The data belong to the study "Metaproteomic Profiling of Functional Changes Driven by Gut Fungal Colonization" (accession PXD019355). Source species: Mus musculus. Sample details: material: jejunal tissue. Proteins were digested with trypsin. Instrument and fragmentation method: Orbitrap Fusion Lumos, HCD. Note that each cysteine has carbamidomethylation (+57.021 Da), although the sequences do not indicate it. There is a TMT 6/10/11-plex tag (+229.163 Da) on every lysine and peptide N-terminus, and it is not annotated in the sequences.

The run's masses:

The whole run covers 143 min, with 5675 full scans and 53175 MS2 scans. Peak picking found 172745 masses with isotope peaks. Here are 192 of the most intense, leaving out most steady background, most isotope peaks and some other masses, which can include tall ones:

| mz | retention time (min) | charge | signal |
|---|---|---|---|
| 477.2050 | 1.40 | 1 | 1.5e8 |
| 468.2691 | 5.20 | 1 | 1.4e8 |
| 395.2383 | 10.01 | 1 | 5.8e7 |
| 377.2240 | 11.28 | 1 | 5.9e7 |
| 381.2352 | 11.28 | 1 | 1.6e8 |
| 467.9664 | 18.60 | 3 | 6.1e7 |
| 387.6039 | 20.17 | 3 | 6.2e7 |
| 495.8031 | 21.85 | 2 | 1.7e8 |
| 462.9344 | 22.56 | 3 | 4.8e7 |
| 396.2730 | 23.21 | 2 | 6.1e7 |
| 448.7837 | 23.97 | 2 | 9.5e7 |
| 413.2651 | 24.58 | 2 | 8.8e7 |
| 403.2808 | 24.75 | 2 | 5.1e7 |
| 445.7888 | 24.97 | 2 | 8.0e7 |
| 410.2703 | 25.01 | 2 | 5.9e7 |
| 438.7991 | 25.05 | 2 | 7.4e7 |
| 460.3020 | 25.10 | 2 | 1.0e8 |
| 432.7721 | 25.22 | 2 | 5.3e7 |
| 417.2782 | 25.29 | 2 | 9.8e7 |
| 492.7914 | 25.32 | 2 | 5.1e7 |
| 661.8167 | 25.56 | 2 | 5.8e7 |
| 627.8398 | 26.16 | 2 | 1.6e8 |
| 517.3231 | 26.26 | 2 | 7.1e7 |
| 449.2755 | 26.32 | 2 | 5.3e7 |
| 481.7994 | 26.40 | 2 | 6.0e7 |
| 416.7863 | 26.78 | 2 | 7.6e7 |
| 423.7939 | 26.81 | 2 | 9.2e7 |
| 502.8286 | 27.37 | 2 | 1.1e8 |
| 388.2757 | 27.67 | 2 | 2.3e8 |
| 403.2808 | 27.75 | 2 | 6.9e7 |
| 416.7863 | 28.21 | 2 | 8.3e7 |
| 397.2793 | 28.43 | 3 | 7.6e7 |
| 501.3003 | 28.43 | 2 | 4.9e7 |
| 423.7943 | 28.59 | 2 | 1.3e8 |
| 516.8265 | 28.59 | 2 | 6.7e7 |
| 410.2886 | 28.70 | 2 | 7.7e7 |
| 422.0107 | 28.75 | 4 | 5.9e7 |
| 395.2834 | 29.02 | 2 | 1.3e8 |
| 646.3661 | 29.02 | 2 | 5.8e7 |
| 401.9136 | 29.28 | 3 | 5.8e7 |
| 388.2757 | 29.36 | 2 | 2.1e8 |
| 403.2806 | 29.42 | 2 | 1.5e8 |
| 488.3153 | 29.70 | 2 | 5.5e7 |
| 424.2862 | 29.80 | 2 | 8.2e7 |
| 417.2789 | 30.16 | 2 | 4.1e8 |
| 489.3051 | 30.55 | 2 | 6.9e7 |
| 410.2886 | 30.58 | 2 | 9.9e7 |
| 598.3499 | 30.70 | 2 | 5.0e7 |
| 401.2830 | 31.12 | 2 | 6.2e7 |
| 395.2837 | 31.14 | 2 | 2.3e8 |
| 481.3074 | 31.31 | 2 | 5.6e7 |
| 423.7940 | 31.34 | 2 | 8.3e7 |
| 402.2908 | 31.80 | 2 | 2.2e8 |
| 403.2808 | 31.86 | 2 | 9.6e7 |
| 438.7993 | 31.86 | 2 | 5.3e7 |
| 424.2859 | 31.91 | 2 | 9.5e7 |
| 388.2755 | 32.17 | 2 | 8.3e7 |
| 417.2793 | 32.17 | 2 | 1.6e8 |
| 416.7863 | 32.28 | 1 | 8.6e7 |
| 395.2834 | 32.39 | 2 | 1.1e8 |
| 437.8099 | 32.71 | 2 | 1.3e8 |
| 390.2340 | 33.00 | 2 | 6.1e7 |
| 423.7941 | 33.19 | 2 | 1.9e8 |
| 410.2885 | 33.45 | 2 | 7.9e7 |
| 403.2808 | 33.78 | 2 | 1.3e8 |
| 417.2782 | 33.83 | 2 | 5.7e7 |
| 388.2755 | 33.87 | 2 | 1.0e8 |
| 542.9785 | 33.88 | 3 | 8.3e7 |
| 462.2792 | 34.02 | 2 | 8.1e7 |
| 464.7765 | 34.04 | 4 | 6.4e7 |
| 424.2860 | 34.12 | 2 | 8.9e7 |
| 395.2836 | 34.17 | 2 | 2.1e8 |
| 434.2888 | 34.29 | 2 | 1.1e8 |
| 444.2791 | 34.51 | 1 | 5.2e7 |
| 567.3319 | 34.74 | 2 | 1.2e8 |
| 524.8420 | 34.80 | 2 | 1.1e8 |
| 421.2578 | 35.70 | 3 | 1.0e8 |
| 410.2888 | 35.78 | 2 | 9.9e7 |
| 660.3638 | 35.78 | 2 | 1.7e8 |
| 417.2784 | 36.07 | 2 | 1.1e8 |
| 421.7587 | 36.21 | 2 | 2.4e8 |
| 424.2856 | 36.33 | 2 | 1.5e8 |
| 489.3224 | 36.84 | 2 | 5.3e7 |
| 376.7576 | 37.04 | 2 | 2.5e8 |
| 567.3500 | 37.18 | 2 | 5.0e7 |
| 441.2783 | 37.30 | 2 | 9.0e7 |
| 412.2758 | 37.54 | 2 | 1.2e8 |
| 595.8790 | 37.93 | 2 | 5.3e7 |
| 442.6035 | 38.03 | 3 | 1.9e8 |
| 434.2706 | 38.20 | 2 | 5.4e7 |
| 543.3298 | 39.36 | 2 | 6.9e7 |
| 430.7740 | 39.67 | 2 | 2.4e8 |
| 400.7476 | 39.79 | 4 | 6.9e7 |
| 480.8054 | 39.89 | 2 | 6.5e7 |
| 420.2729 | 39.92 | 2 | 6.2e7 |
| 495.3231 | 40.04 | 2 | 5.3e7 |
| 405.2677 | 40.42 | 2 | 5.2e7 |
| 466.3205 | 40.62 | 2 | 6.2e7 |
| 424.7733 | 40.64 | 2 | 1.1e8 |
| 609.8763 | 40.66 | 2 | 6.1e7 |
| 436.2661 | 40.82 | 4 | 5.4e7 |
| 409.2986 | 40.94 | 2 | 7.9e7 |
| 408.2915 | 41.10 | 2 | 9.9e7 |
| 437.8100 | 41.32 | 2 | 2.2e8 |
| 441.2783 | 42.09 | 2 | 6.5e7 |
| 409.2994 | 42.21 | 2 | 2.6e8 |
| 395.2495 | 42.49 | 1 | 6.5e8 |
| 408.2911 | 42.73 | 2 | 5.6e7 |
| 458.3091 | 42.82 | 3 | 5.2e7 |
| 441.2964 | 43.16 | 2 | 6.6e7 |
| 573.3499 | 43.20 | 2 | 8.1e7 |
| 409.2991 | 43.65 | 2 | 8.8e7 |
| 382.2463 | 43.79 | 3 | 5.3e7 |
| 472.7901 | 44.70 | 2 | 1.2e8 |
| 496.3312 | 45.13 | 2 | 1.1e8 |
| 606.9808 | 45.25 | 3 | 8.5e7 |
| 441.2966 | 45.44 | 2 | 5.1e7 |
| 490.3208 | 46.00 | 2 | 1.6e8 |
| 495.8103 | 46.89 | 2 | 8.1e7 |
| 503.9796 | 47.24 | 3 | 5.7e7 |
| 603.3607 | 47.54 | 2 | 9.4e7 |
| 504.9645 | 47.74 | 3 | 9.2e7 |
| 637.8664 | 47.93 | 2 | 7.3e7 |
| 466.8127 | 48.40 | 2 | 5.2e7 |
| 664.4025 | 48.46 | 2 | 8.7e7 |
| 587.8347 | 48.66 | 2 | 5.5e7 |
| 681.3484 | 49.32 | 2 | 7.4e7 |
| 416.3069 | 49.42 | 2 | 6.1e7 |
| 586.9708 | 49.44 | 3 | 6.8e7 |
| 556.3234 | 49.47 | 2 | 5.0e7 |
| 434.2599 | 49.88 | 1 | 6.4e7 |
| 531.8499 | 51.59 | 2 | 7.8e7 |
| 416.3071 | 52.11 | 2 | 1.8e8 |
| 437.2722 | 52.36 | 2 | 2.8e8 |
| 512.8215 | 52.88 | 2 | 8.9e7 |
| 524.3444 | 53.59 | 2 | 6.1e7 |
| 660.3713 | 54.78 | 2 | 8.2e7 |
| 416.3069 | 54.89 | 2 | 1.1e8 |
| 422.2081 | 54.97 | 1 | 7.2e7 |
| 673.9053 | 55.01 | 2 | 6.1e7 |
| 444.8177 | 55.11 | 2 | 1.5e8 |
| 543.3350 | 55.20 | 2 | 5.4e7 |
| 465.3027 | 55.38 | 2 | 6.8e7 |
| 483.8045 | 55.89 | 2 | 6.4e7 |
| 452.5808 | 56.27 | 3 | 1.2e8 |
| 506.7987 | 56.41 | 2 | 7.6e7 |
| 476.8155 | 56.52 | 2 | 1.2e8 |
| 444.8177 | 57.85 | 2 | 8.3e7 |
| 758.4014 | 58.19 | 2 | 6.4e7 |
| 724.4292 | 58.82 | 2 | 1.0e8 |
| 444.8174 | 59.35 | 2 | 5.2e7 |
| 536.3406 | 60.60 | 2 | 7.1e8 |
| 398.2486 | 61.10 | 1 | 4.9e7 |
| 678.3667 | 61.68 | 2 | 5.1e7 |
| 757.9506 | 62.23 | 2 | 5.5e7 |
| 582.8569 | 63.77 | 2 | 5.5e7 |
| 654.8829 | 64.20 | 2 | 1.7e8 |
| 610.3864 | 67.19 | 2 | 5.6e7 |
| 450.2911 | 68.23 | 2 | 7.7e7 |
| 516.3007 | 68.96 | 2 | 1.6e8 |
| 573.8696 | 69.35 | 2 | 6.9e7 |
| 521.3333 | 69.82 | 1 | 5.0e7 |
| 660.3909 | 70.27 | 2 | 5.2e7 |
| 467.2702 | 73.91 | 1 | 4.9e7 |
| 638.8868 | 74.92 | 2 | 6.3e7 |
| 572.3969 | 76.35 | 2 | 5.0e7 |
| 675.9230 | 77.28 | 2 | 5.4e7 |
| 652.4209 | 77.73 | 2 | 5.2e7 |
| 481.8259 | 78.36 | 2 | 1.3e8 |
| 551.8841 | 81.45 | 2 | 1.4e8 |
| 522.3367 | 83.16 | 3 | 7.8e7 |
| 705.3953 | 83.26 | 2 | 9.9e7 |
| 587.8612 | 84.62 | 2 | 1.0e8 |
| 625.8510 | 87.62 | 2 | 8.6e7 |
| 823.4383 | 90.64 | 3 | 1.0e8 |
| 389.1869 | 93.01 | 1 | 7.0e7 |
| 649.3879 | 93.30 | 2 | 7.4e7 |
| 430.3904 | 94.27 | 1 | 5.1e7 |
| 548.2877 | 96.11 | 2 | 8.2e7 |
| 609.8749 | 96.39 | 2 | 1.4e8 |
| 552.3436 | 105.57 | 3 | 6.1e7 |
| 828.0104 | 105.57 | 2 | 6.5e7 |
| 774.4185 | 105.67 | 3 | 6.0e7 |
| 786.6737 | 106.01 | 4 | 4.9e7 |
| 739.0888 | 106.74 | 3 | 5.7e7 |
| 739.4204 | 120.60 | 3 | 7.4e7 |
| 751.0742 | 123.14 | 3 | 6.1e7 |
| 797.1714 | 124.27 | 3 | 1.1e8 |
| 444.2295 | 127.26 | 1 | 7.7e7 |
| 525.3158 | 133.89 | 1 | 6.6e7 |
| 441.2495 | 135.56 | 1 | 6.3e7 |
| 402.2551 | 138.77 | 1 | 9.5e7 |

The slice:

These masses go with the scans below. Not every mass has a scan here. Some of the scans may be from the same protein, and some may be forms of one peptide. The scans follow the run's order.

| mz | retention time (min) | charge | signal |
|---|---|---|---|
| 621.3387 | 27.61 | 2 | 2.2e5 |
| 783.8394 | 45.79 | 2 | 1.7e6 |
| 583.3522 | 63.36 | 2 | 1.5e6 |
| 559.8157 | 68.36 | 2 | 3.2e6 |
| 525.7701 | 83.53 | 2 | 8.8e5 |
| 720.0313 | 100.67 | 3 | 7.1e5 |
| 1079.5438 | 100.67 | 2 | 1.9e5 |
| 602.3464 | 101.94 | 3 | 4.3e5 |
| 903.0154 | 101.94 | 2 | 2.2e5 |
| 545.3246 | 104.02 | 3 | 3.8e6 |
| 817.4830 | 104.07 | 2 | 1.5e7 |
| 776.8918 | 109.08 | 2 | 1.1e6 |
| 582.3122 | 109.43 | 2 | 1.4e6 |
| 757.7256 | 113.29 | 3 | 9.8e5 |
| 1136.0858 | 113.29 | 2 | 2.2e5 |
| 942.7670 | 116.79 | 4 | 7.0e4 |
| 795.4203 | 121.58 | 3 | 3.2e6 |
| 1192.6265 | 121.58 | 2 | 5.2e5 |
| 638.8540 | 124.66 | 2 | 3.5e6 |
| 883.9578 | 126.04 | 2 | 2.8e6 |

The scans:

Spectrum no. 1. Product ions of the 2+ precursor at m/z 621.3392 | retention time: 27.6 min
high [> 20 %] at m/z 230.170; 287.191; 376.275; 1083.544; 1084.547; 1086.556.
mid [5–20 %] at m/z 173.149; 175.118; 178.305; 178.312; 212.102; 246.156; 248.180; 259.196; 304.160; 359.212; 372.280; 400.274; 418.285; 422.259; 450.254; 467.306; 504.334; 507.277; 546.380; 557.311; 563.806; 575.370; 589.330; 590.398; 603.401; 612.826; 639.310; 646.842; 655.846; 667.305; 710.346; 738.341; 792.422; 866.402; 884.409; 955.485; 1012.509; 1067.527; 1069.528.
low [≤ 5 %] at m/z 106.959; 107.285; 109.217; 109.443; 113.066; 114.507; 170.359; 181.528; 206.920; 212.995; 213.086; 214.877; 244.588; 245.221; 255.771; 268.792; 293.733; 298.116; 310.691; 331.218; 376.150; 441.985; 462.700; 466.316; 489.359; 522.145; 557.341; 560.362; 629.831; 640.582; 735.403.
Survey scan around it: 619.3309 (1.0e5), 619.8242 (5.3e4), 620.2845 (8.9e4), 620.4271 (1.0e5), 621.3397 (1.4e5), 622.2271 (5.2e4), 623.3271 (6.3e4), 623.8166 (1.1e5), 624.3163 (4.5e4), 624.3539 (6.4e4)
Peptide call: GYGCAQK (99%)
Source protein: Trypsin (P00761, Sus scrofa), a common contaminant
Ion assignments:
376.275  y1
504.334  y2
575.370  y3
735.403  y4
792.422  y5
955.485  y6
287.191  b1
450.254  b2
507.277  b3
667.305  b4
738.341  b5
866.402  b6
259.196  a1
422.259  a2
639.310  a4
710.346  a5
612.826  precursor-17^2
230.170  whole tag

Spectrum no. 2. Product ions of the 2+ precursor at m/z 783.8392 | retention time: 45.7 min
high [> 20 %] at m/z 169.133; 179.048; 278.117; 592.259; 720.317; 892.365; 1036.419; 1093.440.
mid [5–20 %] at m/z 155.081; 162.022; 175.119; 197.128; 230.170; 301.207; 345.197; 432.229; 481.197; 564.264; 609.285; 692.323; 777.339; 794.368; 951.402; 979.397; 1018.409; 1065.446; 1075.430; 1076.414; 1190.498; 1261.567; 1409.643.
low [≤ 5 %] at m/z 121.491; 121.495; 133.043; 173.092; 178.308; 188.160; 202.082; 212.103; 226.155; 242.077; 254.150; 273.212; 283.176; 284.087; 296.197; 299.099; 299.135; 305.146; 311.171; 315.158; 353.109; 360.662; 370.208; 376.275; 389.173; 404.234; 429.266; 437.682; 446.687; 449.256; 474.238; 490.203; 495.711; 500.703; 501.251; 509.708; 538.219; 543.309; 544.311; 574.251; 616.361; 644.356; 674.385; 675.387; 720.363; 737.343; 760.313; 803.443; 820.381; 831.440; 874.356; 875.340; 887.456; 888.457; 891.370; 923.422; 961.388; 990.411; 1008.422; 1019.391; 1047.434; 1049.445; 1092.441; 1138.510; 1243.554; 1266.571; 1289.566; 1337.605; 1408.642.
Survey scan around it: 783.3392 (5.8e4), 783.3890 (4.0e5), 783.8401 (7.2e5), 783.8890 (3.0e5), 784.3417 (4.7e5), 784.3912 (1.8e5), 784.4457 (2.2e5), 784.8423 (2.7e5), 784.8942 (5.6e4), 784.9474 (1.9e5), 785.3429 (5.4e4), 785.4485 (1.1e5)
Peptide call: DSCQGDSGGPVVC (99%)
Source protein: Trypsin (P00761, Sus scrofa) (or a close relative), a common contaminant
Ion assignments:
179.048  y1
278.117  y2
474.238  y4
345.197  b1
432.229  b2
592.259  b3
720.317  b4
777.339  b5
892.365  b6
979.397  b7
1036.419  b8
1093.440  b9
1190.498  b10
1289.566  b11
574.251  b3-18
760.313  b5-17
874.356  b6-18
875.340  b6-17
961.388  b7-18
1018.409  b8-18
1019.391  b8-17
1075.430  b9-18
1076.414  b9-17
404.234  a2
564.264  a3
692.323  a4
951.402  a7
1008.422  a8
1065.446  a9
1261.567  a11
155.081  internal-GP
169.133  internal-PV-28
197.128  internal-PV
202.082  internal-SGG
212.103  internal-GGP
254.150  internal-GPV
296.197  internal-PVV
299.135  internal-SGGP
311.171  internal-GGPV
133.043  C(cam) immonium
230.170  whole tag

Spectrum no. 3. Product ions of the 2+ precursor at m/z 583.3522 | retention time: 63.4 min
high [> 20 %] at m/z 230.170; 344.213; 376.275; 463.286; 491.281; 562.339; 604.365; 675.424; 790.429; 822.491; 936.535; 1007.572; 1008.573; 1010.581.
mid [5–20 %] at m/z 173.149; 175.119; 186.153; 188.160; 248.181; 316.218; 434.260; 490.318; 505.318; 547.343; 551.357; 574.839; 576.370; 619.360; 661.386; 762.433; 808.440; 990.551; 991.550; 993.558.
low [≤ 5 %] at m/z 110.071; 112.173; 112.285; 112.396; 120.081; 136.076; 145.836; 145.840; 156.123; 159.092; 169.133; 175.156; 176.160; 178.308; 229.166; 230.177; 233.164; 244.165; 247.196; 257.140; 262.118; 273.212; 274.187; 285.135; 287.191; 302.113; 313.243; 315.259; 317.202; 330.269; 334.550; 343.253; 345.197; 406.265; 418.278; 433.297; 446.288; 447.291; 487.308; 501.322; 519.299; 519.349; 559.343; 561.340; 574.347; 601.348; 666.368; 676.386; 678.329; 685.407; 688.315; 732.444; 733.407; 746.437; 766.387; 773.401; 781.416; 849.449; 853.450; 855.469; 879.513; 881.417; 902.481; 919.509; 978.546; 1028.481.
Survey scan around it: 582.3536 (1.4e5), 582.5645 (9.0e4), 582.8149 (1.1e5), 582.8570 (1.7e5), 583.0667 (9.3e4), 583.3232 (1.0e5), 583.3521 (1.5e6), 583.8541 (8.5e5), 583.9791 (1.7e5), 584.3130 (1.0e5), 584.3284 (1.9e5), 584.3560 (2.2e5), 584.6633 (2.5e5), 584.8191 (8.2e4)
Peptide call: GFLEGGK (99%)
Source protein: Trypsin (P00761, Sus scrofa) (or a close relative), a common contaminant
Ion assignments:
376.275  y1
433.297  y2
490.318  y3
619.360  y4
732.444  y5
879.513  y6
287.191  b1
434.260  b2
547.343  b3
676.386  b4
733.407  b5
790.429  b6
601.348  y4-18
406.265  a2
519.349  a3
762.433  a6
574.347  precursor-18^2
574.839  precursor-17^2
120.081  F immonium
230.170  whole tag

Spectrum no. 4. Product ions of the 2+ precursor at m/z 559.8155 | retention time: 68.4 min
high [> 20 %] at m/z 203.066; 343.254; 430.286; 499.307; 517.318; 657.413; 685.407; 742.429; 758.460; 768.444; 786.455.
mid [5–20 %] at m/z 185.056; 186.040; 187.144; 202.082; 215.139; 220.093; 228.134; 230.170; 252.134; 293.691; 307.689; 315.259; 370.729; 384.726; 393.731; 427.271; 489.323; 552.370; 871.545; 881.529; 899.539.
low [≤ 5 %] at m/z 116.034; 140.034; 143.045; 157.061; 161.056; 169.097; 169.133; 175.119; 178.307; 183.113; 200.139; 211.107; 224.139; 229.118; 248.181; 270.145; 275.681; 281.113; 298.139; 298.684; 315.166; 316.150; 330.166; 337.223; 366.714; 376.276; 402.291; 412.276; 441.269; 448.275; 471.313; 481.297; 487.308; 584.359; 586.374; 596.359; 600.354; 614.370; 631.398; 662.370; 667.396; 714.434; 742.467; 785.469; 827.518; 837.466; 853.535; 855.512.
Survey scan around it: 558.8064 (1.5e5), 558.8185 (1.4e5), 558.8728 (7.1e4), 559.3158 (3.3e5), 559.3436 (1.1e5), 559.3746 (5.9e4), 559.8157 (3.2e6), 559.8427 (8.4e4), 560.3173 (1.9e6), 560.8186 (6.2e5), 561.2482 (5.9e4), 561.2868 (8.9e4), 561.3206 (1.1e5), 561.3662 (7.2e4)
Peptide call: LSSPATLNS (99%)
Source protein: Trypsin (P00761, Sus scrofa), a common contaminant
Ion assignments:
220.093  y2
343.254  b1
430.286  b2
517.318  b3
614.370  b4
685.407  b5
786.455  b6
899.539  b7
202.082  y2-18
203.066  y2-17
315.166  y3-18
316.150  y3-17
412.276  b2-18
499.307  b3-18
596.359  b4-18
667.396  b5-18
768.444  b6-18
881.529  b7-18
315.259  a1
402.291  a2
489.323  a3
586.374  a4
657.413  a5
758.460  a6
871.545  a7
169.097  internal-PA
187.144  internal-TL-28
200.139  internal-LN-28
215.139  internal-TL
228.134  internal-LN
252.134  internal-PAT-18
270.145  internal-PAT
230.170  whole tag

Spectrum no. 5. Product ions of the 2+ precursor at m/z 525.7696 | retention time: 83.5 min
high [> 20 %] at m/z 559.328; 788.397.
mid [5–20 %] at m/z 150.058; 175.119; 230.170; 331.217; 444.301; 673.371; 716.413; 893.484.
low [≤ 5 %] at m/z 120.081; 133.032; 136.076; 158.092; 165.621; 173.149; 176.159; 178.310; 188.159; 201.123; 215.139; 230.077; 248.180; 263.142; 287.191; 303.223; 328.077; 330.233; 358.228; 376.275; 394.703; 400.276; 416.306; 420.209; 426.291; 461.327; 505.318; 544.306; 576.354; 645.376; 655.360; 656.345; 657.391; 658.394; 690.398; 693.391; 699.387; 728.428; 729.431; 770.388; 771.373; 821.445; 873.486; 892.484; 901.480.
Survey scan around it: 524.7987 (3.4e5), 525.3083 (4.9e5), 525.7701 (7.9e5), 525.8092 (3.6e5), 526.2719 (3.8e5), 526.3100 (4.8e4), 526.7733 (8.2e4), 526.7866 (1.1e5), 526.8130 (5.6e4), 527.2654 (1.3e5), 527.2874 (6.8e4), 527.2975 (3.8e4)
Peptide call: TLDNDIM (99%)
Source protein: Trypsin (P00761, Sus scrofa), a common contaminant
Ion assignments:
150.058  y1
263.142  y2
331.217  b1
444.301  b2
559.328  b3
673.371  b4
788.397  b5
901.480  b6
426.291  b2-18
655.360  b4-18
656.345  b4-17
770.388  b5-18
771.373  b5-17
303.223  a1
416.306  a2
645.376  a4
873.486  a6
230.077  internal-DN
230.170  whole tag

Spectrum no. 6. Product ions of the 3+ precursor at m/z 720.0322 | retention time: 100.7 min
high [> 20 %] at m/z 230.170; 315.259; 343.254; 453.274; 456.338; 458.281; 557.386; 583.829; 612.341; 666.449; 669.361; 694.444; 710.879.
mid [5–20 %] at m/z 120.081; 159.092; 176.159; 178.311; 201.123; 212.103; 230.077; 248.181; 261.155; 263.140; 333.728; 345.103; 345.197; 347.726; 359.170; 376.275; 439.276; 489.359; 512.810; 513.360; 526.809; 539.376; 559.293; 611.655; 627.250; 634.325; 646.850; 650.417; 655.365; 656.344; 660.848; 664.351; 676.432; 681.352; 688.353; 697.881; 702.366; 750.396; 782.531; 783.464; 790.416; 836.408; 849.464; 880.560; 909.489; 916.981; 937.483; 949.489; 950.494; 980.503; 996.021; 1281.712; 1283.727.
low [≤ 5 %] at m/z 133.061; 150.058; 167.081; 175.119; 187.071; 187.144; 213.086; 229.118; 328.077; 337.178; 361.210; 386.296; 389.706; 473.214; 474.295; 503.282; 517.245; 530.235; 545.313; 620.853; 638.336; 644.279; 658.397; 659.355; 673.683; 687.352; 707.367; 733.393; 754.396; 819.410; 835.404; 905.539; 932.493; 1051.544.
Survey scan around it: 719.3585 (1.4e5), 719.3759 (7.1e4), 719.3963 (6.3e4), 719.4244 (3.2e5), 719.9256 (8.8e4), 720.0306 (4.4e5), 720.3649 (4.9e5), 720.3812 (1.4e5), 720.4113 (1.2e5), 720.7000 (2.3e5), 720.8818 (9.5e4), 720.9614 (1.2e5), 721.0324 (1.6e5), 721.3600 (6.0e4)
Peptide call: IITHPNFNGNTLDNDIM (99%)
Source protein: Trypsin (P00761, Sus scrofa), a common contaminant
Ion assignments:
150.058  y1
263.140  y2
343.254  b1
456.338  b2
557.386  b3
694.444  b4
347.726  b4^2
905.539  b6
453.274  b6^2
526.809  b7^2
583.829  b8^2
612.341  b9^2
669.361  b10^2
539.376  b3-18
676.432  b4-18
660.848  b10-17^2
710.879  b11-18^2
996.021  b16-18^2
315.259  a1
666.449  a4
345.103  internal-DND
359.170  internal-PNF
473.214  internal-PNFN
530.235  internal-PNFNG
644.279  internal-PNFNGN
120.081  F immonium
230.170  whole tag

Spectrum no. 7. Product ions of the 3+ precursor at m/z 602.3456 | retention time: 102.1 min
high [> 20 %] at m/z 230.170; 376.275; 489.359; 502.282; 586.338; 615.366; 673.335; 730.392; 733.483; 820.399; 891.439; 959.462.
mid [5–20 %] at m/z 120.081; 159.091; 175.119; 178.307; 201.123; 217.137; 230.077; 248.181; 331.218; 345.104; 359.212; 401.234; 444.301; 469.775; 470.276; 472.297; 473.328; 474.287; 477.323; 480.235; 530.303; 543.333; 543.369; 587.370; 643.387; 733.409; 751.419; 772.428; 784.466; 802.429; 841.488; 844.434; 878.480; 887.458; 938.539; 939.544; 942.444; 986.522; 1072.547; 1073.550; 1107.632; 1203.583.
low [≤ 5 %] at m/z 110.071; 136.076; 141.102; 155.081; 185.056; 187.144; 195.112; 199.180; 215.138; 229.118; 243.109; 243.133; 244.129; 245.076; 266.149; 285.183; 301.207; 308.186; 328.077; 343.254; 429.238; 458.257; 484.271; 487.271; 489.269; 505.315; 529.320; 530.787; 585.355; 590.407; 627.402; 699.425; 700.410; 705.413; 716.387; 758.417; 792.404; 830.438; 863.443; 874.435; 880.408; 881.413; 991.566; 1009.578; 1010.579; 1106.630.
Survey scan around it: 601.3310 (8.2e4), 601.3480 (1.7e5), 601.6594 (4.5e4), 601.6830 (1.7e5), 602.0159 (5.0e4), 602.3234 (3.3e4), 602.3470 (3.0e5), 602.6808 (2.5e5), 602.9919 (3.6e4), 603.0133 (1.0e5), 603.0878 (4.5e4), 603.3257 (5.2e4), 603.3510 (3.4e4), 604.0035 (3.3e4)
Peptide call: GNTLDNDIMLIK (99%)
Source protein: Trypsin (P00761, Sus scrofa), a common contaminant
Ion assignments:
376.275  y1
489.359  y2
733.483  y4
401.234  b2
502.282  b3
615.366  b4
730.392  b5
844.434  b6
959.462  b7
1072.547  b8
1203.583  b9
472.297  y6-18^2
529.320  y7-18^2
484.271  b3-18
942.444  b7-17
474.287  a3
587.370  a4
187.144  internal-TL-28
201.123  internal-LD-28
215.138  internal-TL
229.118  internal-LD
230.077  internal-DN
345.104  internal-DND
230.170  whole tag

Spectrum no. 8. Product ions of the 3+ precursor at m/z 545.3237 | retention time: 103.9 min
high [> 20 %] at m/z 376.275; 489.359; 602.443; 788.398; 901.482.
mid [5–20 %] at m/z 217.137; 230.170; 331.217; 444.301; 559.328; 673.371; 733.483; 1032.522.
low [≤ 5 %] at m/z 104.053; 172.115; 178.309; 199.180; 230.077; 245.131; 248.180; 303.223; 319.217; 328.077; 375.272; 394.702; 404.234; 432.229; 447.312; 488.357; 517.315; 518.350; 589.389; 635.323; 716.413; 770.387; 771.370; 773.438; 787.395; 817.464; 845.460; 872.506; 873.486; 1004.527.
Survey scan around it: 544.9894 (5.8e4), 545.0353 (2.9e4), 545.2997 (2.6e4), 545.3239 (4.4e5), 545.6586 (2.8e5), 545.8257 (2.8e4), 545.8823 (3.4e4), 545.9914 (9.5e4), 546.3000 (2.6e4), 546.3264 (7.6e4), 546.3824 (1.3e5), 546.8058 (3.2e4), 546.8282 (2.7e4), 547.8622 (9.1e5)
Relative to scan 7, this peptide measures about 171.07 Da lighter. Recurring here: scan 7's y1, y2 and y4. Moved by the same mass: that scan's b3 to 331.217 (b1 here), b4 to 444.301 (b2 here), b5 to 559.328 (b3 here), b6 to 673.371 (b4 here), b7 to 788.398 (b5 here).
Peptide call: TLDNDIMLIK (99%)
Source protein: Trypsin (P00761, Sus scrofa), a common contaminant
Ion assignments:
376.275  y1
489.359  y2
602.443  y3
733.483  y4
331.217  b1
444.301  b2
559.328  b3
673.371  b4
788.398  b5
901.482  b6
1032.522  b7
770.387  b5-18
771.370  b5-17
303.223  a1
873.486  a6
1004.527  a7
217.137  internal-IM-28
230.077  internal-DN
245.131  internal-IM
104.053  M immonium
230.170  whole tag

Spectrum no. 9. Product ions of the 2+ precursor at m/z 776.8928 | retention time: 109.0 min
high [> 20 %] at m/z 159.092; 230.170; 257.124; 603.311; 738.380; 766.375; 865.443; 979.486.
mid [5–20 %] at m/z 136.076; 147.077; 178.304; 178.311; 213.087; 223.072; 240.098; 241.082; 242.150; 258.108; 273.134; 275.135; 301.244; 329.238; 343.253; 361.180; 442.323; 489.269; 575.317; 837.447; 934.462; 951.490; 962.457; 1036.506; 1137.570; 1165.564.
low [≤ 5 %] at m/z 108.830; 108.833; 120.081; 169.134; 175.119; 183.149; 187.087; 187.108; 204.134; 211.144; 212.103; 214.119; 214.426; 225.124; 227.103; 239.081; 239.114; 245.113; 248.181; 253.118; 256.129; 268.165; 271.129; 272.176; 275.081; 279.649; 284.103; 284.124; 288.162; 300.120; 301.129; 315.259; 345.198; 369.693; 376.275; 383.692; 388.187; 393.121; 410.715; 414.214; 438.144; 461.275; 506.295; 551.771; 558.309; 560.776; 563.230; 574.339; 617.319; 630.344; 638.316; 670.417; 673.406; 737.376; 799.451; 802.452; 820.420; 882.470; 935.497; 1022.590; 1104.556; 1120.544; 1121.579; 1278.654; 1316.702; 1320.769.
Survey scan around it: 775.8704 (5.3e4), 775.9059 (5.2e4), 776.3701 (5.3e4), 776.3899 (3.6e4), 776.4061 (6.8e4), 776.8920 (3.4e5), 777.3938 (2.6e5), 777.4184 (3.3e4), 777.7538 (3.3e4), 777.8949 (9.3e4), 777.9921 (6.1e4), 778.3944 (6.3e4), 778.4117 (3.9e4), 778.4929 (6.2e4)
Peptide call: VCNYVNWIQQ (99%)
Source protein: Trypsin (P00761, Sus scrofa), a common contaminant
Ion assignments:
147.077  y1
275.135  y2
329.238  b1
489.269  b2
603.311  b3
766.375  b4
865.443  b5
979.486  b6
1165.564  b7
1278.654  b8
257.124  y2-18
258.108  y2-17
962.457  b6-17
301.244  a1
461.275  a2
575.317  a3
738.380  a4
837.447  a5
951.490  a6
1137.570  a7
214.119  internal-VN
242.150  internal-IQ
273.134  internal-NW-28
275.081  internal-CN
301.129  internal-NW
414.214  internal-NWI
438.144  internal-CNY
136.076  Y immonium
159.092  W immonium
230.170  whole tag

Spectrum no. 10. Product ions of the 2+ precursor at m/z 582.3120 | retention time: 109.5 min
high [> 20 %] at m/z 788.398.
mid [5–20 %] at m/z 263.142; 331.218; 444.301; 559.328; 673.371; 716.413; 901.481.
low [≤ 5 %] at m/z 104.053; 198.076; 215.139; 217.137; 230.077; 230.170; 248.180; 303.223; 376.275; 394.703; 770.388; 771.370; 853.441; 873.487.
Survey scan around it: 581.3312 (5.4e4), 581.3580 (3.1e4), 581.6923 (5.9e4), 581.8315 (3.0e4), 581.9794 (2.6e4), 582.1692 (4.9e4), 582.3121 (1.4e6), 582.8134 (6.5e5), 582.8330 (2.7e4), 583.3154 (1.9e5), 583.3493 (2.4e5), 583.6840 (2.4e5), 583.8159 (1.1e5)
Relative to scan 5, this peptide measures about 113.08 Da heavier. Recurring here: that scan's b1, b2, b3, b4, b5 and b6. Moved by the same mass: that scan's y1 to 263.142 (y2 here).
Peptide call: TLDNDIML (99%)
Source protein: Trypsin (P00761, Sus scrofa), a common contaminant
Ion assignments:
263.142  y2
331.218  b1
444.301  b2
559.328  b3
673.371  b4
788.398  b5
901.481  b6
770.388  b5-18
771.370  b5-17
303.223  a1
873.487  a6
230.077  internal-DN
104.053  M immonium
230.170  whole tag

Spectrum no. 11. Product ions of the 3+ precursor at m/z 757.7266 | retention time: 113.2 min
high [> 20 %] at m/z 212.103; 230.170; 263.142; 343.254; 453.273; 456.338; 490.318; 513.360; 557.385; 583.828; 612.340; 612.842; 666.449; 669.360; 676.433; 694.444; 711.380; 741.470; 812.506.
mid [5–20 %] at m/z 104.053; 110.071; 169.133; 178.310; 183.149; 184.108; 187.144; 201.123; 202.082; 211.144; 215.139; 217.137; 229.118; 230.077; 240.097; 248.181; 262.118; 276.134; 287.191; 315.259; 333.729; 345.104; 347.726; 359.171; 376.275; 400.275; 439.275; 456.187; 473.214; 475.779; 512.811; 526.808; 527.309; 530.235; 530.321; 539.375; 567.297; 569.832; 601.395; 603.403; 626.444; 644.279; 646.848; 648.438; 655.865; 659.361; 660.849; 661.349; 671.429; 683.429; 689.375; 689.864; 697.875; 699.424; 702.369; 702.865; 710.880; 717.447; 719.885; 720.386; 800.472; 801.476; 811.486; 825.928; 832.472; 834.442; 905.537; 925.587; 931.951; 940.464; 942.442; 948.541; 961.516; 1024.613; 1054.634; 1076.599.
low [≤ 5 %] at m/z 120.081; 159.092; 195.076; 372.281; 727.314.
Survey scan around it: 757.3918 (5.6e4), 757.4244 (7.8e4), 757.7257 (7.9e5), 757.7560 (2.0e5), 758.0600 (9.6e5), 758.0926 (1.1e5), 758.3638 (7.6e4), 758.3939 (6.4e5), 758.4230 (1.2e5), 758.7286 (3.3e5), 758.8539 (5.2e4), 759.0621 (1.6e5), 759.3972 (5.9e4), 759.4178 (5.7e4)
Relative to scan 6, the neutral mass is about 113.08 Da heavier. The peaks in common include scan 6's b4, b4^2, b6, b6^2, b7^2, b8^2, b9^2 and b10^2. Shifted by that mass: scan 6's y1 to 263.142 (y2 here).
Peptide call: IITHPNFNGNTLDNDIML (99%)
Source protein: Trypsin (P00761, Sus scrofa), a common contaminant
Ion assignments:
263.142  y2
343.254  b1
456.338  b2
557.385  b3
694.444  b4
347.726  b4^2
905.537  b6
453.273  b6^2
526.808  b7^2
583.828  b8^2
612.340  b9^2
669.360  b10^2
719.885  b11^2
539.375  b3-18
676.433  b4-18
660.849  b10-17^2
710.880  b11-18^2
315.259  a1
666.449  a4
345.104  internal-DND
359.171  internal-PNF
473.214  internal-PNFN
530.235  internal-PNFNG
644.279  internal-PNFNGN
104.053  M immonium
110.071  H immonium
120.081  F immonium
230.170  whole tag
527.309  b7^2+i
612.842  b9^2+i
661.349  b10-17^2+i
711.380  b11-18^2+i
720.386  b11^2+i

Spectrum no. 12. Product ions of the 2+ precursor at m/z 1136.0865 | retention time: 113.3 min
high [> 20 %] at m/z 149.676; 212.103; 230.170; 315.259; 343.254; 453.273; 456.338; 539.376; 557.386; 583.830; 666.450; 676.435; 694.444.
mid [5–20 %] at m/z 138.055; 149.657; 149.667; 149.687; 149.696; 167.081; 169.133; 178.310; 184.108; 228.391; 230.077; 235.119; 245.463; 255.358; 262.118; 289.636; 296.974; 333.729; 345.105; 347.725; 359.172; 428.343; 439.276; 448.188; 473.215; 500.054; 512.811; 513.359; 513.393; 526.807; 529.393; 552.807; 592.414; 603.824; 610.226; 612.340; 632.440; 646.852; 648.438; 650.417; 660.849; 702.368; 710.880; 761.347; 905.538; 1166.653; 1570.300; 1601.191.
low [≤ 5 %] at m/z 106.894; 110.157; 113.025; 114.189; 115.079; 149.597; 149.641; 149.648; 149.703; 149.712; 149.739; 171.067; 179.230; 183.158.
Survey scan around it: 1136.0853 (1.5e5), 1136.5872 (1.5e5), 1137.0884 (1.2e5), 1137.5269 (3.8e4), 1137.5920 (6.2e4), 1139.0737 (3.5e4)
Same neutral mass as scan 11, at another charge and at about the same time. Shared peaks include scan 11's b1, b2, b3, b4, b6 and b9^2.
Peptide call: IITHPNFNGNTLDNDIML (80%); alternatively none of these (20%)
Source protein: Trypsin (P00761, Sus scrofa), a common contaminant, if the peptide is right
Ion assignments:
343.254  b1
456.338  b2
557.386  b3
694.444  b4
905.538  b6
1166.653  b8
612.340  b9^2
539.376  b3-18
676.435  b4-18
603.824  b9-17^2
660.849  b10-17^2
710.880  b11-18^2
315.259  a1
428.343  a2
529.393  a3
666.450  a4
184.108  internal-PN-28
212.103  internal-PN
230.077  internal-DN
235.119  internal-HP
262.118  internal-NF
345.105  internal-DND
359.172  internal-PNF
473.215  internal-PNFN
230.170  whole tag

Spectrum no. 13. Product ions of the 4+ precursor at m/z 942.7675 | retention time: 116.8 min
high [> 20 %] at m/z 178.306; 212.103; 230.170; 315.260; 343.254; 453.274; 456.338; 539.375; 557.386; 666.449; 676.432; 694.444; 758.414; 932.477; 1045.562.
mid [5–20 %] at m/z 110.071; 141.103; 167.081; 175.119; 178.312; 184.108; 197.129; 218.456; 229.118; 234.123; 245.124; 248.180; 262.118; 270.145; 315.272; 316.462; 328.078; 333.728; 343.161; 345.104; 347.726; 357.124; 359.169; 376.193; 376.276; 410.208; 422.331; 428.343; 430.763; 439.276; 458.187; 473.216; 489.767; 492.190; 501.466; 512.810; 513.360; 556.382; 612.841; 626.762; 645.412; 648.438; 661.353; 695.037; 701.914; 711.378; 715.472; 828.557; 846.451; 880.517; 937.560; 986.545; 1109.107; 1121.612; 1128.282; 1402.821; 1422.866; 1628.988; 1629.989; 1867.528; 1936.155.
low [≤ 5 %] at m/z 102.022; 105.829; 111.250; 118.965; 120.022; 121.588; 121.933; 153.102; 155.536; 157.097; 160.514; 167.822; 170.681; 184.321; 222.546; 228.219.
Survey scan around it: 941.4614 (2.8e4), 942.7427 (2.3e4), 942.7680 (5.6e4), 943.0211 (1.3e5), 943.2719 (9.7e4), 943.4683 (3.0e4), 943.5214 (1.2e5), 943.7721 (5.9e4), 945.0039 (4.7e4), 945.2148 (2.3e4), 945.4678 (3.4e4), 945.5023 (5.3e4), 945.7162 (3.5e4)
Relative to scan 11, the neutral mass is about 1496.88 Da heavier. Recurring here: scan 11's b1, b2, b3, b4, b4^2 and b6^2.
Peptide call: IITHPNFNGNTLDNDIMLIKLSSPATLNSR (99%)
Source protein: Trypsin (P00761, Sus scrofa), a common contaminant
Ion assignments:
175.119  y1
376.193  y3
758.414  y7
932.477  y9
1045.562  y10
1402.821  y11
701.914  y11^2
1628.988  y13
880.517  y14^2
1109.107  y18^2
343.254  b1
456.338  b2
557.386  b3
694.444  b4
347.726  b4^2
453.274  b6^2
245.124  y2-17
359.169  y3-17
539.375  b3-18
676.432  b4-18
711.378  b11-17^2
315.260  a1
428.343  a2
666.449  a4
184.108  internal-PN-28
212.103  internal-PN
229.118  internal-LD
234.123  internal-NF-28
262.118  internal-NF
270.145  internal-PAT
343.161  internal-LDN
345.104  internal-DND
458.187  internal-LDND
473.216  internal-PNFN
645.412  internal-KLSS
715.472  internal-MLIK
110.071  H immonium
230.170  whole tag
1629.989  y13+i

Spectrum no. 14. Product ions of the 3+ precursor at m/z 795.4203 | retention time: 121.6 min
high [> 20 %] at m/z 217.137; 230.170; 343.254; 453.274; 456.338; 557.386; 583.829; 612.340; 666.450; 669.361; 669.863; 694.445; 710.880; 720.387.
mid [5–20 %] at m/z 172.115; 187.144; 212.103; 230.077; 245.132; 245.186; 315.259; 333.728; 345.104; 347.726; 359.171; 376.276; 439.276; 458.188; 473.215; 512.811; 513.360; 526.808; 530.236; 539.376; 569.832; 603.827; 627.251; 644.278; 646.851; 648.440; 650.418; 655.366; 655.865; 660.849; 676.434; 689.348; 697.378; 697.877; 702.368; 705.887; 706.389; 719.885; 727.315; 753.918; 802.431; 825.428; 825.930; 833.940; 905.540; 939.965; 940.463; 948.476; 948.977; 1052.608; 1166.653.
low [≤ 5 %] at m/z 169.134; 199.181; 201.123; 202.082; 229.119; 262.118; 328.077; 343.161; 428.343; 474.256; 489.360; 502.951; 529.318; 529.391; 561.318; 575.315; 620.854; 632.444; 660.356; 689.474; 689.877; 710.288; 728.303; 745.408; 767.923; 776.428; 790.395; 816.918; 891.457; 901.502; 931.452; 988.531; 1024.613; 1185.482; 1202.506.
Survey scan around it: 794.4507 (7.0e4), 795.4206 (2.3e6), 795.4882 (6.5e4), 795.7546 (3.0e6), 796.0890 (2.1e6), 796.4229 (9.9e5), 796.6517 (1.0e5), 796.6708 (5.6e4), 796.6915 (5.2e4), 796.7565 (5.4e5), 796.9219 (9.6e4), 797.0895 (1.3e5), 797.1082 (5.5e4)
Compared with scan 11, the neutral mass is about 113.08 Da heavier. The peaks in common include scan 11's b4^2, b6, b6^2, b7^2, b8^2, b9^2, b10^2 and b11^2.
Peptide call: IITHPNFNGNTLDNDIMLI (99%)
Source protein: Trypsin (P00761, Sus scrofa), a common contaminant
Ion assignments:
245.186  y2
343.254  b1
456.338  b2
557.386  b3
694.445  b4
347.726  b4^2
905.540  b6
453.274  b6^2
1052.608  b7
526.808  b7^2
1166.653  b8
583.829  b8^2
612.340  b9^2
669.361  b10^2
719.885  b11^2
776.428  b12^2
833.940  b13^2
948.476  b15^2
539.376  b3-18
676.434  b4-18
575.315  b8-17^2
603.827  b9-17^2
660.356  b10-18^2
660.849  b10-17^2
710.880  b11-18^2
825.428  b13-17^2
939.965  b15-17^2
315.259  a1
428.343  a2
529.391  a3
666.450  a4
1024.613  a7
201.123  internal-LD-28
202.082  internal-DN-28
212.103  internal-PN
217.137  internal-IM-28
229.119  internal-LD
230.077  internal-DN
245.132  internal-IM
262.118  internal-NF
343.161  internal-LDN
345.104  internal-DND
359.171  internal-PNF
458.188  internal-LDND
473.215  internal-PNFN
530.236  internal-PNFNG
644.278  internal-PNFNGN
230.170  whole tag
669.863  b10^2+i
720.387  b11^2+i
825.930  b13-17^2+i
940.463  b15-17^2+i
948.977  b15^2+i

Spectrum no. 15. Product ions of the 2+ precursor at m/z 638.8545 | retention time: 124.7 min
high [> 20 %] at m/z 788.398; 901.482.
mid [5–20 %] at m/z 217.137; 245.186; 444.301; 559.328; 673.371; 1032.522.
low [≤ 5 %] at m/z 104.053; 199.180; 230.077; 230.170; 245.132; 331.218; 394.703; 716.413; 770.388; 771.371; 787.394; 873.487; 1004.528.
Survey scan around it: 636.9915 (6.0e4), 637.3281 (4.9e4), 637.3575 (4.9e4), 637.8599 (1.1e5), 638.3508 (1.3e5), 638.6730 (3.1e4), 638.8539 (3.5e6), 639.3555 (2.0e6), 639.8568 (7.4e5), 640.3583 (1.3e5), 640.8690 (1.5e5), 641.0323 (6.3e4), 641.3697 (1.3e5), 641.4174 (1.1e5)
Against scan 10, this peptide measures about 113.09 Da heavier. Recurring here: that scan's b1, b2, b3, b4, b5 and b6.
Peptide call: TLDNDIMLI (99%)
Source protein: Trypsin (P00761, Sus scrofa), a common contaminant
Ion assignments:
245.186  y2
331.218  b1
444.301  b2
559.328  b3
673.371  b4
788.398  b5
901.482  b6
1032.522  b7
770.388  b5-18
771.371  b5-17
873.487  a6
1004.528  a7
217.137  internal-IM-28
230.077  internal-DN
245.132  internal-IM
104.053  M immonium
230.170  whole tag

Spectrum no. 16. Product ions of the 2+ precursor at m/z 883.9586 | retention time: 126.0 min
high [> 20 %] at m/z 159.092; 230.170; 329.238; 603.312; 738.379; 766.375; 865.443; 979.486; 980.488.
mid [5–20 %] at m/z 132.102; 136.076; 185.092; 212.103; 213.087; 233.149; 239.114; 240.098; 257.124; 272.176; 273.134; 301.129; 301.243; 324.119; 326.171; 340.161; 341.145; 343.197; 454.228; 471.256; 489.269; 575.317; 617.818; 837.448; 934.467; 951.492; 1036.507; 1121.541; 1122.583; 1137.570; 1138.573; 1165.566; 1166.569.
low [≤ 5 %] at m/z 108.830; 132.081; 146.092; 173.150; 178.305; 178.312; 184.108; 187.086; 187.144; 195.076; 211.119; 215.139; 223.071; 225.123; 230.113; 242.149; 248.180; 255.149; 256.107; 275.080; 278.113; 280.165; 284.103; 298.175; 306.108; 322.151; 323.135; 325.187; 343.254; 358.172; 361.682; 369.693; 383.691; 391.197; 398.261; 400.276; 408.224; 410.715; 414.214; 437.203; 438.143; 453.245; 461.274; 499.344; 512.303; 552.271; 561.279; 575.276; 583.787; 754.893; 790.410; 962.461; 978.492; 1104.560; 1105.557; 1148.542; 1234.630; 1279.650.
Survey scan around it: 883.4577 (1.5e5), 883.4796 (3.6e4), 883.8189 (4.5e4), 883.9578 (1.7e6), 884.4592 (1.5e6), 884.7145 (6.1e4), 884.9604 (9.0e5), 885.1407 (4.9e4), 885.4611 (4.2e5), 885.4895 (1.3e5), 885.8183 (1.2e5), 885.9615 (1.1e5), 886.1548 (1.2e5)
Compared with scan 9, the neutral mass is about 214.13 Da heavier. Shared peaks include scan 9's b1, b2, b3, b4, b5, b6 and b7.
Peptide call: VCNYVNWIQQTI (99%)
Source protein: Trypsin (P00761, Sus scrofa), a common contaminant
Ion assignments:
132.102  y1
233.149  y2
329.238  b1
489.269  b2
603.312  b3
766.375  b4
865.443  b5
979.486  b6
1165.566  b7
215.139  y2-18
343.197  y3-18
471.256  b2-18
962.461  b6-17
1148.542  b7-17
301.243  a1
461.274  a2
575.317  a3
738.379  a4
837.448  a5
951.492  a6
1137.570  a7
212.103  internal-QT-18
230.113  internal-QT
242.149  internal-IQ
257.124  internal-QQ
273.134  internal-NW-28
275.080  internal-CN
278.113  internal-NY
301.129  internal-NW
340.161  internal-QQT-18
358.172  internal-QQT
414.214  internal-NWI
438.143  internal-CNY
136.076  Y immonium
159.092  W immonium
230.170  whole tag
980.488  b6+i

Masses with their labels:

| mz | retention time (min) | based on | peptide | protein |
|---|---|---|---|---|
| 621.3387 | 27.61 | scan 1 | GYGCAQK | Trypsin (P00761) of Sus scrofa, a contaminant |
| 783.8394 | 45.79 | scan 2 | DSCQGDSGGPVVC | Trypsin (P00761) of Sus scrofa (or a close relative), a contaminant |
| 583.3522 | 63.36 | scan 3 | GFLEGGK | Trypsin (P00761) of Sus scrofa (or a close relative), a contaminant |
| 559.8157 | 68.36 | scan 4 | LSSPATLNS | Trypsin (P00761) of Sus scrofa, a contaminant |
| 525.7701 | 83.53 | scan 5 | TLDNDIM | Trypsin (P00761) of Sus scrofa, a contaminant |
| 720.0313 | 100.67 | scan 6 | IITHPNFNGNTLDNDIM | Trypsin (P00761) of Sus scrofa, a contaminant |
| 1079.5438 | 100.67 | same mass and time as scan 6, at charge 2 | IITHPNFNGNTLDNDIM | Trypsin (P00761) of Sus scrofa, a contaminant |
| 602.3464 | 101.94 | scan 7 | GNTLDNDIMLIK | Trypsin (P00761) of Sus scrofa, a contaminant |
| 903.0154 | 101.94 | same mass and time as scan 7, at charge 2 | GNTLDNDIMLIK | Trypsin (P00761) of Sus scrofa, a contaminant |
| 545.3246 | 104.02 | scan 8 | TLDNDIMLIK | Trypsin (P00761) of Sus scrofa, a contaminant |
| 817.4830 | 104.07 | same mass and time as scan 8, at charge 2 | TLDNDIMLIK | Trypsin (P00761) of Sus scrofa, a contaminant |
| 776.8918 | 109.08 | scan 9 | VCNYVNWIQQ | Trypsin (P00761) of Sus scrofa, a contaminant |
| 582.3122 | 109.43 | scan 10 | TLDNDIML | Trypsin (P00761) of Sus scrofa, a contaminant |
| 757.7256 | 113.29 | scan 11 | IITHPNFNGNTLDNDIML | Trypsin (P00761) of Sus scrofa, a contaminant |
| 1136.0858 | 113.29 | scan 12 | IITHPNFNGNTLDNDIML (uncertain) | Trypsin (P00761) of Sus scrofa, a contaminant, if the peptide is right |
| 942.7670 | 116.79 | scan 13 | IITHPNFNGNTLDNDIMLIKLSSPATLNSR | Trypsin (P00761) of Sus scrofa, a contaminant |
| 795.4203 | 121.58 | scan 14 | IITHPNFNGNTLDNDIMLI | Trypsin (P00761) of Sus scrofa, a contaminant |
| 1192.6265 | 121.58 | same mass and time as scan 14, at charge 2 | IITHPNFNGNTLDNDIMLI | Trypsin (P00761) of Sus scrofa, a contaminant |
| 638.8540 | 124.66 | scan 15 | TLDNDIMLI | Trypsin (P00761) of Sus scrofa, a contaminant |
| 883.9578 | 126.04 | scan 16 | VCNYVNWIQQTI | Trypsin (P00761) of Sus scrofa, a contaminant |

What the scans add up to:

- Scans 1, 2, 3, 4, 5, 6, 7, 8, 9, 10, 11, 13, 14, 15 and 16: 15 peptides of Trypsin (P00761, Sus scrofa), a common contaminant. These scans cover residues 78-107, 172-191, 202-208 and 217-228 of its 231 residues. 2 of the peptides could also come from a close relative. Scan 12 may belong here too.